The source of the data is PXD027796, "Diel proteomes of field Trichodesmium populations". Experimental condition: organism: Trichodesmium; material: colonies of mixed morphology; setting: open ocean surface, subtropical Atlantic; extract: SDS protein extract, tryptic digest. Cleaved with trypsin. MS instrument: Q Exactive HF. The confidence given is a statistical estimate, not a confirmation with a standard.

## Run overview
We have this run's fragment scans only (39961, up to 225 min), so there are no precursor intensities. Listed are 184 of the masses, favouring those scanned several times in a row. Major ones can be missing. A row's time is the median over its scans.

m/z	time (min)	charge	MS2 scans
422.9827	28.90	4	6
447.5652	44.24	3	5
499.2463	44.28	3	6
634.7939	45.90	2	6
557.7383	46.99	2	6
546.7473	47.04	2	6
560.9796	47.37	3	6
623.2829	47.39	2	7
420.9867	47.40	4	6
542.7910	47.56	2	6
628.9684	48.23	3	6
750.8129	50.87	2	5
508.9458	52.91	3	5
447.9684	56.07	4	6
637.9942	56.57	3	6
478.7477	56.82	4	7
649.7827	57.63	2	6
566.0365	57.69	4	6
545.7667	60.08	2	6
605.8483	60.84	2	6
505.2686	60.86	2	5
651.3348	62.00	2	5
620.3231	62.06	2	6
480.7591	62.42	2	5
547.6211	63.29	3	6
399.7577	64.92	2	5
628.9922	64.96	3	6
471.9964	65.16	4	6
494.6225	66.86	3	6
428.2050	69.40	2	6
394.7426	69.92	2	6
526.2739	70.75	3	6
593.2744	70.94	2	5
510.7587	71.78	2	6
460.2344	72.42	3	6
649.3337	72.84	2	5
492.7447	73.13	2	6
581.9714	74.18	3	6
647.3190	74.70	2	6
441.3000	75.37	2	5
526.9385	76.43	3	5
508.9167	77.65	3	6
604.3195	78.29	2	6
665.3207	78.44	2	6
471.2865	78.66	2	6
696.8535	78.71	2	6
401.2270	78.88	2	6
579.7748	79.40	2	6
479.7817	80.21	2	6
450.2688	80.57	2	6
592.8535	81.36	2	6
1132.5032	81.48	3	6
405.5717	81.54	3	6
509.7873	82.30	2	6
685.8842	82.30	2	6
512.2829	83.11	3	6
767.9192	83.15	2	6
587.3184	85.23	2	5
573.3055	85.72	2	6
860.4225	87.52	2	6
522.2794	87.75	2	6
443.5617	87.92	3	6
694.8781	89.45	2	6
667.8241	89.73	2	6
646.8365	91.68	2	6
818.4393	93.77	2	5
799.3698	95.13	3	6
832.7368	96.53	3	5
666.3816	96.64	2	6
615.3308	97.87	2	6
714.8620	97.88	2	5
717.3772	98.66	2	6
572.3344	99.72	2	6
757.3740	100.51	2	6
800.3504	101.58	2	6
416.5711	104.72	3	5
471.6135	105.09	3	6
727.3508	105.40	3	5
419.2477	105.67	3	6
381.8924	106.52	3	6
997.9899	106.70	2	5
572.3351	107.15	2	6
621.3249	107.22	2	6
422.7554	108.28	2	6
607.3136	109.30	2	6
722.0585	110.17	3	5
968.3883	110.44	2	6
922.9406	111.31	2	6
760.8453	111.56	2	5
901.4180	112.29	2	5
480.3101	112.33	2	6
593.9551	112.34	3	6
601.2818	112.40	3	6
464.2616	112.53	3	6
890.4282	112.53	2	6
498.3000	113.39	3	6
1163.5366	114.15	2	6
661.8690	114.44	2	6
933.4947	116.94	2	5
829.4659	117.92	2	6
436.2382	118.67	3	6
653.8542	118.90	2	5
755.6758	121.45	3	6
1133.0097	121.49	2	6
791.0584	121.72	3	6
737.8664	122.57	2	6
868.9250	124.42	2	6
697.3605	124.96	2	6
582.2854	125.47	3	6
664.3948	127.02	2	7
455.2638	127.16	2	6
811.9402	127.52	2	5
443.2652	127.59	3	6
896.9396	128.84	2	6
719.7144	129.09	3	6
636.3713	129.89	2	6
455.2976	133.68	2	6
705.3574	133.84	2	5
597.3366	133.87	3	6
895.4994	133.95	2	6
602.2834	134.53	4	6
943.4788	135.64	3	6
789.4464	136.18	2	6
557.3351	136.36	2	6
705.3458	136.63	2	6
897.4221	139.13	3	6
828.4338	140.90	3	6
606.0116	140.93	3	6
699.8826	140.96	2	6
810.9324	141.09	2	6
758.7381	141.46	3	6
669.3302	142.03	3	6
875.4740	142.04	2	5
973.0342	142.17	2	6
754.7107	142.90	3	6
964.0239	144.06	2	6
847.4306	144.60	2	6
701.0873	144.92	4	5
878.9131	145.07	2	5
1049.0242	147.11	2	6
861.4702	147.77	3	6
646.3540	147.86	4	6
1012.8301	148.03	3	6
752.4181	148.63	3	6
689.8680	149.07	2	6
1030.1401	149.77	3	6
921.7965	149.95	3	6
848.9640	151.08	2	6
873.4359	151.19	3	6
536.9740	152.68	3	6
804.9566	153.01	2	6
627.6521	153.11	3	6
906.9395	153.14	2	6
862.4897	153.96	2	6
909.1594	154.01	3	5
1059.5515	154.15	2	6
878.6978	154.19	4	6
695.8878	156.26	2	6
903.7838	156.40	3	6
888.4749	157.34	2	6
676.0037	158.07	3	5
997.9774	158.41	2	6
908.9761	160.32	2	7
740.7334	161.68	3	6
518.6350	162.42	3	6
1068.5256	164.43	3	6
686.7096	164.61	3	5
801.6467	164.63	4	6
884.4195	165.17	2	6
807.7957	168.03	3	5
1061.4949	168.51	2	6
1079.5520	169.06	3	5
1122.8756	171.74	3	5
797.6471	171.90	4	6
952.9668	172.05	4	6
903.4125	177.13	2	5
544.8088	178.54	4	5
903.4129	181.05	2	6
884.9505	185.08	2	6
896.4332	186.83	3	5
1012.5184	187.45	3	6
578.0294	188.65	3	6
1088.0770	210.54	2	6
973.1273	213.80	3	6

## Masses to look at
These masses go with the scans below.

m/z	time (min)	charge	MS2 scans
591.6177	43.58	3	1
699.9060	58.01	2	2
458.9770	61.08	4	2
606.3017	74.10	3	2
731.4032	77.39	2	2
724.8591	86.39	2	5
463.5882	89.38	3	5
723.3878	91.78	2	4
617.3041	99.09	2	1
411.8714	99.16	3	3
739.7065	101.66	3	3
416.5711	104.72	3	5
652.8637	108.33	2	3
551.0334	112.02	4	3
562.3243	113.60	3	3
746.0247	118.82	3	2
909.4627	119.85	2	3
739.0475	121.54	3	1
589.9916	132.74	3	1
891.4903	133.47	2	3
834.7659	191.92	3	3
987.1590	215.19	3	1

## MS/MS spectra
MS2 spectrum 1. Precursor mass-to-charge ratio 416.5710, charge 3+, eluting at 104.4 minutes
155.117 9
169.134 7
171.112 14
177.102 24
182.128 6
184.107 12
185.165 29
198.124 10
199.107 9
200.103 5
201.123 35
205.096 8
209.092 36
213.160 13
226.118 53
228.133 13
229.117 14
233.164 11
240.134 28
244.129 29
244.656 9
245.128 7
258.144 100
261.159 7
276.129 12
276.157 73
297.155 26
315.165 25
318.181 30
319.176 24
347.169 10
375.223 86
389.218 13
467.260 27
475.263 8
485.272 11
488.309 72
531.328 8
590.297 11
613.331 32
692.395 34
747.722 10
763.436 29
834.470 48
Interpreted peaks: b2 at 171.11; GF-CO internal at 177.10; LV-CO internal at 185.17; b4-NH3++ at 199.11; AAG internal at 200.10; ID-CO internal at 201.12; GF internal at 205.10; LV internal at 213.16; ID internal at 229.12; FL-CO internal at 233.16; DK internal at 244.13; y4++ at 244.66; a3 at 258.14; FL internal at 261.16; y2 at 276.16; DKA internal at 315.17; GFL internal at 318.18; AAGF internal at 347.17; y3 at 375.22; AGFL internal at 389.22; b5-H2O at 467.26; b5 at 485.27; y4 at 488.31; b7 at 613.33; y6 at 692.40; y7 at 763.44; y8 at 834.47
Possible identities:
- GIDKAAGFLVEK: confident

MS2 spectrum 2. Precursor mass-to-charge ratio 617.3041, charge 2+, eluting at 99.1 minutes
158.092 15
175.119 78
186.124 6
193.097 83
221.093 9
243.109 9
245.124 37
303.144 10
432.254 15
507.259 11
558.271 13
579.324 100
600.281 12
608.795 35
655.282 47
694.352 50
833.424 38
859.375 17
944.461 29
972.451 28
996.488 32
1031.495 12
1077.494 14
Interpreted peaks: y1-NH3 at 158.09; y1 at 175.12; a2 at 193.10; b2 at 221.09; y2-NH3 at 245.12; y4 at 432.25; y8++ at 507.26; y5 at 579.32; prec-NH3++ at 608.80; b5 at 655.28; y6 at 694.35; y7-NH3 at 833.42; b7 at 859.38; a8 at 944.46; b8 at 972.45; y8-NH3 at 996.49
Possible identities:
- GYYRDFGLSR: confident

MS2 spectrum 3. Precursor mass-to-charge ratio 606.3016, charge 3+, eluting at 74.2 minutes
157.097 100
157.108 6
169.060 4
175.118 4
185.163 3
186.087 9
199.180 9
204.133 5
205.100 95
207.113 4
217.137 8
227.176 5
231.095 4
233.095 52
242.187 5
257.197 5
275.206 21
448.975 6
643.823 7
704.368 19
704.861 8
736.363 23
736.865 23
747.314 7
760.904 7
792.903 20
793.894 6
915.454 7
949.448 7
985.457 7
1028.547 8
Interpreted peaks: GQ internal at 186.09; a2 at 205.10; b2 at 233.10; IK internal at 242.19; y2-H2O at 257.20; y2 at 275.21; y10++ at 643.82; y12++ at 736.36; y12++ isotope at 736.87; y13-CH4SO++ at 760.90; y13++ at 792.90; y7 at 915.45; y8 at 1028.55
Possible identities:
- TMIGQEELHNM(ox)EIKK: doubtful
- TMIGQEELH(ox)NMEIKK: doubtful

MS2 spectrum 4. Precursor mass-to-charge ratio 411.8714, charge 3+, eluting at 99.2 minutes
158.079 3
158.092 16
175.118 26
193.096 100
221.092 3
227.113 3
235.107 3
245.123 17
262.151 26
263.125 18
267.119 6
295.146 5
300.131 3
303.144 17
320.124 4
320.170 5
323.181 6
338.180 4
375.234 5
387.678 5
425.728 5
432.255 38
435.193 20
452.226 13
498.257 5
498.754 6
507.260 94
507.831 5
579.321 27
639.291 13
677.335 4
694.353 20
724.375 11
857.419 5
Same neutral mass as scan 2, at another charge and at about the same time. Shared peaks include scan 2's b2, y1, y4, y5, y6 and y8++.
Interpreted peaks: y1-NH3 at 158.09; y1 at 175.12; a2 at 193.10; b2 at 221.09; y2-NH3 at 245.12; y2 at 262.15; DFG internal at 320.12; YR internal at 320.17; y3 at 375.23; y7++ at 425.73; y4 at 432.26; y8-H2O++ at 498.26; y8-H2O++ isotope at 498.75; y8++ at 507.26; y5 at 579.32; y6 at 694.35
Possible identities:
- GYYRDFGLSR: confident

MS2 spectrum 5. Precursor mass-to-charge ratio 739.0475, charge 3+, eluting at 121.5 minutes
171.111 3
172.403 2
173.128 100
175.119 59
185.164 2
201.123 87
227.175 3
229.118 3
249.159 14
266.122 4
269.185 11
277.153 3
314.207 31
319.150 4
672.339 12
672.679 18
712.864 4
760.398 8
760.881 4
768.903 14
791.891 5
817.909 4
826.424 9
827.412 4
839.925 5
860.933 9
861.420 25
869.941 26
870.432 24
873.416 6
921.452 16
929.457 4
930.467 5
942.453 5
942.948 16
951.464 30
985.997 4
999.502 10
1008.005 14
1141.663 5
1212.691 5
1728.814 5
Interpreted peaks: a2 at 173.13; y1 at 175.12; b2 at 201.12; LL internal at 227.18; DI internal at 229.12; LY-CO internal at 249.16; LY internal at 277.15; b3 at 314.21; y17+++ at 672.34; y17+++ isotope at 672.68; y13-NH3++ at 760.40; y13++ at 768.90; y14-NH3++ at 817.91; y14++ at 826.42; y6 at 827.41; y15-H2O++ at 860.93; y15-NH3++ at 861.42; y15++ at 869.94; y16-H2O++ at 942.45; b17++ at 942.95; y16++ at 951.46; y17-NH3++ at 999.50; y17++ at 1008.01
Possible identities:
- SLLYSDITR(me)PGGNMYTTRR: doubtful
- SLLYSDITRPGGNMYTTR(me)R: doubtful

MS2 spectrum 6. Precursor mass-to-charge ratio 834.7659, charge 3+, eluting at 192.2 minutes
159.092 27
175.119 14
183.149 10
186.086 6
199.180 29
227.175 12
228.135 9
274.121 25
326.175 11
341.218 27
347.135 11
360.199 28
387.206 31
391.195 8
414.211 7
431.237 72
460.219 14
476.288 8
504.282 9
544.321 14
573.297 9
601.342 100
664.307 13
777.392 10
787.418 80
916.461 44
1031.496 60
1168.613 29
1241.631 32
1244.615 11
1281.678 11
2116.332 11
Interpreted peaks: none
Possible identities: none found

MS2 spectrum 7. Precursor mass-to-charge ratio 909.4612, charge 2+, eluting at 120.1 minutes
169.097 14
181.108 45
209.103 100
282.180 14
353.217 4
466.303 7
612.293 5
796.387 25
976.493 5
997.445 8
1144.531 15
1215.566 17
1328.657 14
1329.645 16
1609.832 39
Interpreted peaks: AP internal at 169.10; a2 at 181.11; b2 at 209.10; PAI internal at 282.18; APAI internal at 353.22; PAILA internal at 466.30; y5 at 612.29; y7 at 796.39; y9 at 997.45; y10 at 1144.53; y11 at 1215.57; y12 at 1328.66; y15 at 1609.83
Possible identities:
- HAPAILAFSNPSTNSYK: fairly confident

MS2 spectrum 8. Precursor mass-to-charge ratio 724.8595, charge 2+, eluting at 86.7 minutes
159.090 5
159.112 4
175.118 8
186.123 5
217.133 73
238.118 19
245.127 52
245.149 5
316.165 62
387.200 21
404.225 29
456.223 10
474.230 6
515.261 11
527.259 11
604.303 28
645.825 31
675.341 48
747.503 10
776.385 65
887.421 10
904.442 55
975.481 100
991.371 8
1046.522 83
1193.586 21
Interpreted peaks: y1 at 175.12; PF-CO internal at 217.13; b3-H2O at 238.12; PF internal at 245.13; PFA internal at 316.17; y4-NH3 at 387.20; y4 at 404.23; b5-H2O at 456.22; b5 at 474.23; y5-H2O at 515.26; b6-H2O at 527.26; y6 at 604.30; y13++ at 645.83; y7 at 675.34; y8 at 776.39; y9-NH3 at 887.42; y9 at 904.44; y10 at 975.48; y11 at 1046.52; y12 at 1193.59
Possible identities:
- GTPFAAQTAAESAAR: confident

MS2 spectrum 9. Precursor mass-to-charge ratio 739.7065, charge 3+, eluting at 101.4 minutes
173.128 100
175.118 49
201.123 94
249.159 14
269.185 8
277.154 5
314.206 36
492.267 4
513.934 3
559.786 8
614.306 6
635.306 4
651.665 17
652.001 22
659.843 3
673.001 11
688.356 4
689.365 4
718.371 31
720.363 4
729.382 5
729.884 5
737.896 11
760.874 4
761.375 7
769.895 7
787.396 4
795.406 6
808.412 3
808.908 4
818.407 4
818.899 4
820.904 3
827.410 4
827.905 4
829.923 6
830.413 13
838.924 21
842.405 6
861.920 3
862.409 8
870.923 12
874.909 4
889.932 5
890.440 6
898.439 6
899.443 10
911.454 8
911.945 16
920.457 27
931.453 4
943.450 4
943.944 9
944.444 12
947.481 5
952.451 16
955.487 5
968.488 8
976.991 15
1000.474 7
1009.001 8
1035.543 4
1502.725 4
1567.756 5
Interpreted peaks: a2 at 173.13; y1 at 175.12; b2 at 201.12; LY-CO internal at 249.16; LY internal at 277.15; b3 at 314.21; y16+++ at 635.31; y17+++ at 673.00; prec-CH4SO+++ at 718.37; y13-CH4SO++ at 737.90; b14++ at 761.38; y13++ at 769.90; y14-CH4SO++ at 795.41; y14-H2O++ at 818.41; y14-NH3++ at 818.90; y14++ at 827.41; y14++ isotope at 827.91; y15-CH4SO++ at 838.92; y15-H2O++ at 861.92; y15-NH3++ at 862.41; y15++ at 870.92; y16-CH4SO++ at 920.46; y16-H2O++ at 943.45; b17++ at 943.94; b17++ isotope at 944.44; y16++ at 952.45; y17-CH4SO++ at 976.99; y17-NH3++ at 1000.47; y17++ at 1009.00
Possible identities:
- SLLYSDITRPGGNM(ox)YTTRR: fairly confident

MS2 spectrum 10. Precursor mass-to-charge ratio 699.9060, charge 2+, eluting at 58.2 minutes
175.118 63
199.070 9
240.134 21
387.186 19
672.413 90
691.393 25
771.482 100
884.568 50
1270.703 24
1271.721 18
Interpreted peaks: y1 at 175.12; b2-H2O at 240.13; b3 at 387.19; y6 at 672.41; prec-NH3++ at 691.39; y7 at 771.48; y8 at 884.57; y11 at 1270.70
Possible identities:
- KEEQLVGQIAKR: confident

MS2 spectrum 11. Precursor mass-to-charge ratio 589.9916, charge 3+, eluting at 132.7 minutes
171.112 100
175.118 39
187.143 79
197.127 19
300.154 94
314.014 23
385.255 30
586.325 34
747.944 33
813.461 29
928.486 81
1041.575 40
Interpreted peaks: b2 at 171.11; y1 at 175.12; b3 at 300.15; y3 at 385.26; y5 at 586.33; y7 at 813.46; y8 at 928.49; y9 at 1041.58
Possible identities:
- LGEIGEKLDLNNSPLR: confident

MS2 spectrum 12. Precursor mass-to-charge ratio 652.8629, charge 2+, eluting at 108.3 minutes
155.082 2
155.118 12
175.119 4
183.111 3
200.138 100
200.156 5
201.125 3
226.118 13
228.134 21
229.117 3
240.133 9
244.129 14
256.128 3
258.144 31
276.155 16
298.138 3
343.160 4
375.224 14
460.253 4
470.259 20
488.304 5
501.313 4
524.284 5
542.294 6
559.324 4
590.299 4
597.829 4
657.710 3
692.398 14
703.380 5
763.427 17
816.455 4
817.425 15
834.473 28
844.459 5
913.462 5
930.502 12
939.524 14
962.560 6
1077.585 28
Compared with scan 1, the neutral mass is about 57.02 Da heavier. Shared peaks include scan 1's y2, y3, y4, y6, y7 and y8. Moved by the same mass: scan 1's b2 to 228.13, b5 to 542.29.
Interpreted peaks: a2 at 200.14; ID-CO internal at 201.13; b2 at 228.13; ID internal at 229.12; DK internal at 244.13; y2-H2O at 258.14; y2 at 276.16; b3 at 343.16; y3 at 375.22; y4 at 488.30; b5-H2O at 524.28; b5 at 542.29; y6 at 692.40; y7 at 763.43; y8-H2O at 816.46; b8 at 817.43; y8 at 834.47; b9-NH3 at 913.46; b9 at 930.50; y9 at 962.56; y10 at 1077.59
Possible identities:
- (cam)-GIDKAAGFLVEK: leaning

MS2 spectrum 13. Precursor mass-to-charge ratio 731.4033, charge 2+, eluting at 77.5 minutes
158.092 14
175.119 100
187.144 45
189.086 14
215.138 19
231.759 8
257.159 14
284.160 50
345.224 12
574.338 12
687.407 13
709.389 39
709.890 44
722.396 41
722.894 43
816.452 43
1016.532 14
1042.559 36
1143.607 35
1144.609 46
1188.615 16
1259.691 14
Interpreted peaks: y1-NH3 at 158.09; y1 at 175.12; TI-CO internal at 187.14; b2 at 189.09; TI internal at 215.14; y2-NH3 at 257.16; b3-H2O at 284.16; y3 at 345.22; y6 at 687.41; prec-H2O++ at 722.40; prec-NH3++ at 722.89; y7 at 816.45; b9 at 1016.53; y9-NH3 at 1042.56; y10-NH3 at 1143.61; y10-NH3 isotope at 1144.61; b11 at 1188.62
Possible identities:
- STITSREIQTAVR: fairly confident

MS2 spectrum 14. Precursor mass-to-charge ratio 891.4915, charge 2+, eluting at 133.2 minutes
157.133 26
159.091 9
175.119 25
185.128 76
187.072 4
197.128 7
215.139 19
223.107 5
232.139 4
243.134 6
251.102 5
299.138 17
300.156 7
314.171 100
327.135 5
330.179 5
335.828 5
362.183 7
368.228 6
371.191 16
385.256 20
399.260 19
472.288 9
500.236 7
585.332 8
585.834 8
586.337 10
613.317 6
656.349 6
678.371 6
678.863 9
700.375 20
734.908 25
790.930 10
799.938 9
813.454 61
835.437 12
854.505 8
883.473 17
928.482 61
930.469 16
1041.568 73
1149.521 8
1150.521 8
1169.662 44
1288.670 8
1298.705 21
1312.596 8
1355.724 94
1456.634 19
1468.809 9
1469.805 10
Against scan 11, the neutral mass is about 14.02 Da heavier. Recurring here: that scan's y1, y3, y7, y8 and y9. Moved by the same mass: that scan's b3 to 314.17.
Interpreted peaks: y1 at 175.12; GE internal at 187.07; IGE internal at 300.16; b3 at 314.17; y3-NH3 at 368.23; GE(me)IG internal at 371.19; y3 at 385.26; y4 at 472.29; y10++ at 585.33; y10++ isotope at 585.83; y10++ 2nd isotope at 586.34; b6 at 613.32; y12++ at 678.37; y6 at 700.38; y13++ at 734.91; y7 at 813.45; b8 at 854.51; y8 at 928.48; y9 at 1041.57; y10 at 1169.66; y11 at 1298.71; y12 at 1355.72; y13 at 1468.81; y13 isotope at 1469.81
Possible identities:
- LGE(me)IGEKLDLNNSPLR: tentative

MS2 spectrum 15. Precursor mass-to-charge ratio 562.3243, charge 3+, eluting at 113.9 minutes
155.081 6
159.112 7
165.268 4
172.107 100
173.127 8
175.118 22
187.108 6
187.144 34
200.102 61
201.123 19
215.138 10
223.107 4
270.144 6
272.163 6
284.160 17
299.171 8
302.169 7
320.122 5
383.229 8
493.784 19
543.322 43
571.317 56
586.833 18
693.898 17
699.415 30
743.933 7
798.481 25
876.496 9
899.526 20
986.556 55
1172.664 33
Interpreted peaks: SV-CO internal at 159.11; a2 at 172.11; VT-CO internal at 173.13; y1 at 175.12; SV internal at 187.11; TL-CO internal at 187.14; b2 at 200.10; VT internal at 201.12; TL internal at 215.14; TLS-H2O internal at 284.16; b3 at 299.17; TLS internal at 302.17; y9++ at 493.78; y10++ at 543.32; y5 at 571.32; y11++ at 586.83; y13++ at 693.90; y7 at 798.48; y8 at 899.53; b10 at 986.56; y11 at 1172.66
Possible identities:
- (cam)-AAVTLSVSTVKPLGER: leaning

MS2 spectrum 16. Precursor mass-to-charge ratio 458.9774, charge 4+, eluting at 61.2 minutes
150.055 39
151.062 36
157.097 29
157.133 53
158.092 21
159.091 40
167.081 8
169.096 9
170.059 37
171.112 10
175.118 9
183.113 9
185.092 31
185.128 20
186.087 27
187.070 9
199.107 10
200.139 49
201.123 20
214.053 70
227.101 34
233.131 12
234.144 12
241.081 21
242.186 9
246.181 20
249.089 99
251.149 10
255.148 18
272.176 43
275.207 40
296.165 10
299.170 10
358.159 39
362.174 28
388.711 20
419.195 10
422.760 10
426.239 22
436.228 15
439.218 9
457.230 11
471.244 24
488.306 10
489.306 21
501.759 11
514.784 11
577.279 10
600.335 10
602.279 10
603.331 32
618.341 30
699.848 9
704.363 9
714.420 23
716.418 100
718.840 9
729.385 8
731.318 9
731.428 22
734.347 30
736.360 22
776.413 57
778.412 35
Interpreted peaks: none
Possible identities: unidentified

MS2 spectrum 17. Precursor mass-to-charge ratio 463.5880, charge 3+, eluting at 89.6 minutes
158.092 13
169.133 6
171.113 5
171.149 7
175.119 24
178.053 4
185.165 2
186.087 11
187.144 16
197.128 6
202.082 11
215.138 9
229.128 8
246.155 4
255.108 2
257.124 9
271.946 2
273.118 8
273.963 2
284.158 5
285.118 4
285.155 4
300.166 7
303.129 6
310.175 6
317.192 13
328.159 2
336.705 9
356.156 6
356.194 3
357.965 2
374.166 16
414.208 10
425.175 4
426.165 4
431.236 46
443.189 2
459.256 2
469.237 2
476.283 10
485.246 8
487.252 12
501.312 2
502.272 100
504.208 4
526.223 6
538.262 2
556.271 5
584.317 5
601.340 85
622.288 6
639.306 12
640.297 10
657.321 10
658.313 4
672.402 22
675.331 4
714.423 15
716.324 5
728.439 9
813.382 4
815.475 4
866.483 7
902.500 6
Interpreted peaks: y1-NH3 at 158.09; VA internal at 171.11; y1 at 175.12; NA internal at 186.09; a2 at 187.14; b2-H2O at 197.13; SN internal at 202.08; b2 at 215.14; y2-NH3 at 229.13; y2 at 246.16; SNA-H2O internal at 255.11; ANA internal at 257.12; SNA internal at 273.12; b3-H2O at 284.16; TSN-H2O internal at 285.12; VAN internal at 285.16; y3-NH3 at 300.17; TSN internal at 303.13; y3 at 317.19; ANAA internal at 328.16; VANA internal at 356.19; TSNA internal at 374.17; y4-NH3 at 414.21; y4 at 431.24; a5 at 459.26; b5-H2O at 469.24; y5-NH3 at 485.25; b5 at 487.25; y5 at 502.27; b6-H2O at 556.27; y6-NH3 at 584.32; y6 at 601.34; b7-H2O at 657.32; b7 at 675.33; y7 at 714.42; y8 at 815.48; y9 at 902.50
Possible identities:
- ITSNASTIVANAAR: confident

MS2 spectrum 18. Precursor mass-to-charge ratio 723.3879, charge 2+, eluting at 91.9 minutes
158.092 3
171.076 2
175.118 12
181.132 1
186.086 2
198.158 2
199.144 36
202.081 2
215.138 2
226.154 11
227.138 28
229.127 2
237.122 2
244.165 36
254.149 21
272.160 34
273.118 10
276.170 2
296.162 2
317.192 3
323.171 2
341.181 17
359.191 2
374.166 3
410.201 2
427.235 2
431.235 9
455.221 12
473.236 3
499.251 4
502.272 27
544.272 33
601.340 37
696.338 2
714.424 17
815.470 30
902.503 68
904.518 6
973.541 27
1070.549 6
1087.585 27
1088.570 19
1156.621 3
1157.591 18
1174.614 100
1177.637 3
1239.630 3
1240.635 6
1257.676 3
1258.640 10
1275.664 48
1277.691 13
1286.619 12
Against scan 17, this peptide measures about 57.02 Da heavier. The peaks in common include scan 17's y1, y3, y4, y5, y6, y7, y8 and y9. Shifted by that mass: scan 17's b2 to 272.16, b5 to 544.27.
Interpreted peaks: y1-NH3 at 158.09; y1 at 175.12; NA internal at 186.09; SN internal at 202.08; TI internal at 215.14; y2-NH3 at 229.13; a2 at 244.17; b2-H2O at 254.15; b2 at 272.16; SNA internal at 273.12; y3 at 317.19; b3-H2O at 341.18; b3 at 359.19; TSNA internal at 374.17; y4 at 431.24; b4-H2O at 455.22; b4 at 473.24; y5 at 502.27; b5 at 544.27; y6 at 601.34; y7 at 714.42; y8 at 815.47; y9 at 902.50; y10 at 973.54; y11-NH3 at 1070.55; y11 at 1087.59; y12-NH3 at 1157.59; y12 at 1174.61; y13-NH3 at 1258.64; y13 at 1275.66
Possible identities:
- (cam)-ITSNASTIVANAAR: leaning

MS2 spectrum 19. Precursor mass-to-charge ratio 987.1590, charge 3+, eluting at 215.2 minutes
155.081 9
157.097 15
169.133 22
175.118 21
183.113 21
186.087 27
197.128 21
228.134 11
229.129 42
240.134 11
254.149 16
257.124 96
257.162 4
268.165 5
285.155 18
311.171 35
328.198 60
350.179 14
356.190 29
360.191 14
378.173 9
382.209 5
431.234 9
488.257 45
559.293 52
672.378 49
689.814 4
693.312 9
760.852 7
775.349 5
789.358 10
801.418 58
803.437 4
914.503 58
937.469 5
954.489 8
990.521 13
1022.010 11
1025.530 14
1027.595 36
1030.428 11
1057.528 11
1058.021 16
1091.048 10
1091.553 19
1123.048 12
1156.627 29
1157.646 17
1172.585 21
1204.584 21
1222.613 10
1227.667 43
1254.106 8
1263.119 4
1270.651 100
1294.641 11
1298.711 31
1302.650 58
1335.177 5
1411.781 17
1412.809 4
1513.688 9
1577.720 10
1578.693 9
Interpreted peaks: b2 at 157.10; PV-CO internal at 169.13; y1 at 175.12; NA internal at 186.09; PV internal at 197.13; b3 at 228.13; y2-NH3 at 229.13; NAA internal at 257.12; a4 at 257.16; APV internal at 268.17; b4 at 285.16; a5 at 328.20; b5 at 356.19; PVY internal at 360.19; y4 at 431.23; y5 at 488.26; y6 at 559.29; y7 at 672.38; y8 at 801.42; y9 at 914.50; y19++ at 1022.01; y20-CH4SO++ at 1025.53; y10 at 1027.60; y20++ at 1057.53; y20++ isotope at 1058.02; y21-CH4SO++ at 1091.05; y21-CH4SO++ isotope at 1091.55; y21++ at 1123.05; y11 at 1156.63; y22-CH4SO++ at 1172.59; y22++ at 1204.58; y12 at 1227.67; y23++ at 1254.11; y13 at 1298.71; y24++ at 1302.65; y14 at 1411.78
Possible identities:
- VGAGAPVYMAAVM(ox)EYLAAEILELAGNAAR with a sodium ion in place of a proton (+21.982 Da) (unlocalised): leaning
- VGAGAPVYM(ox)AAVMEYLAAEILELAGNAAR, carrying a sodium ion in place of a proton (+21.982 Da) at an undetermined site: doubtful

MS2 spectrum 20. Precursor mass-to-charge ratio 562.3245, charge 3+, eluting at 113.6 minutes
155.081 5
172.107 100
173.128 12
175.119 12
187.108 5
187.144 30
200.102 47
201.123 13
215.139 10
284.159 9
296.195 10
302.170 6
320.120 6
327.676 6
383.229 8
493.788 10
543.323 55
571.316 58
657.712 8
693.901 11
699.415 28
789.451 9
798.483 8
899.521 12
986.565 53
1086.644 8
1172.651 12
Interpreted peaks: a2 at 172.11; VT-CO internal at 173.13; y1 at 175.12; SV internal at 187.11; TL-CO internal at 187.14; b2 at 200.10; VT internal at 201.12; TL internal at 215.14; TLS-H2O internal at 284.16; TLS internal at 302.17; y9++ at 493.79; y10++ at 543.32; y5 at 571.32; y13++ at 693.90; b7 at 699.42; y7 at 798.48; y8 at 899.52; b10 at 986.57; y11 at 1172.65
Possible identities:
- (cam)-AAVTLSVSTVKPLGER: leaning

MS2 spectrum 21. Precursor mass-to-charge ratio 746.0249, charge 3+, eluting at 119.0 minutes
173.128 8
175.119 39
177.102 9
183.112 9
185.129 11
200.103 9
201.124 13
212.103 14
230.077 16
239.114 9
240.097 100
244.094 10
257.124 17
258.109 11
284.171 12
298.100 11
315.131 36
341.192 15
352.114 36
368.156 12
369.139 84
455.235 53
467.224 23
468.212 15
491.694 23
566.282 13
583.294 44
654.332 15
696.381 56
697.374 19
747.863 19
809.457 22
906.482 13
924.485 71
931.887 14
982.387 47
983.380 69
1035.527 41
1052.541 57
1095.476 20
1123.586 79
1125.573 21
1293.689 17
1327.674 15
Interpreted peaks: none
Possible identities: no confident match

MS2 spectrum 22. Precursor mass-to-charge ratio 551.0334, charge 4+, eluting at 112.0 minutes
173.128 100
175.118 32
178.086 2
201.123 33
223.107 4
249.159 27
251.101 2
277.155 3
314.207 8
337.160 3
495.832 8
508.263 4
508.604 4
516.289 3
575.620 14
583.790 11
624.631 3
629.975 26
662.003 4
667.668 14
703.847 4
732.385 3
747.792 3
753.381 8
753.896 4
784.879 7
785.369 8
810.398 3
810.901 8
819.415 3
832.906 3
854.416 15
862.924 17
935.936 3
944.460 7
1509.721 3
Interpreted peaks: none
Possible identities: unidentified

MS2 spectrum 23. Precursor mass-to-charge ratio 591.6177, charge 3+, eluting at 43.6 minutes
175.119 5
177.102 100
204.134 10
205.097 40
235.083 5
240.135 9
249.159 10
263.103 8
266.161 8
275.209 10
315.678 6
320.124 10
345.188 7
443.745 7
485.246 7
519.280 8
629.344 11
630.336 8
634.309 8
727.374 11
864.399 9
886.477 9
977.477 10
Interpreted peaks: a2 at 177.10; b2 at 205.10; FD internal at 263.10; HK internal at 266.16; y2 at 275.21; b3 at 320.12; y12+++ at 485.25; y4 at 519.28; y5 at 634.31; y12++ at 727.37; y7 at 864.40; y8 at 977.48
Possible identities:
- GFDPNHKITEDDEKK: confident

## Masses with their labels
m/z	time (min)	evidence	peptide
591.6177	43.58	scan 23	GFDPNHKITEDDEKK
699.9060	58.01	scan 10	KEEQLVGQIAKR
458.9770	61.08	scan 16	unassigned
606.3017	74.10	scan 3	TMIGQEELHNM(ox)EIKK (only a guess)
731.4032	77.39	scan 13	STITSREIQTAVR
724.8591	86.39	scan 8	GTPFAAQTAAESAAR
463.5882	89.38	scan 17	ITSNASTIVANAAR
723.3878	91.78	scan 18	(cam)-ITSNASTIVANAAR (uncertain)
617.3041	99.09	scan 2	GYYRDFGLSR
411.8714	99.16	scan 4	GYYRDFGLSR
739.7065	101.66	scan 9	SLLYSDITRPGGNM(ox)YTTRR
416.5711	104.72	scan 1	GIDKAAGFLVEK
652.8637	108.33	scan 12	(cam)-GIDKAAGFLVEK (uncertain)
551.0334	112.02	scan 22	unassigned
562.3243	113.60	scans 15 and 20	(cam)-AAVTLSVSTVKPLGER (uncertain)
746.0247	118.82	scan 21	unassigned
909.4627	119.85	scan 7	HAPAILAFSNPSTNSYK
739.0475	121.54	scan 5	SLLYSDITR(me)PGGNMYTTRR (only a guess)
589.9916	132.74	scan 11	LGEIGEKLDLNNSPLR
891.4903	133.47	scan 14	LGE(me)IGEKLDLNNSPLR (uncertain)
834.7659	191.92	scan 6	unassigned
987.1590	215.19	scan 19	VGAGAPVYMAAVM(ox)EYLAAEILELAGNAAR and a sodium ion in place of a proton (+21.982 Da), position not fixed by the fragments (site uncertain)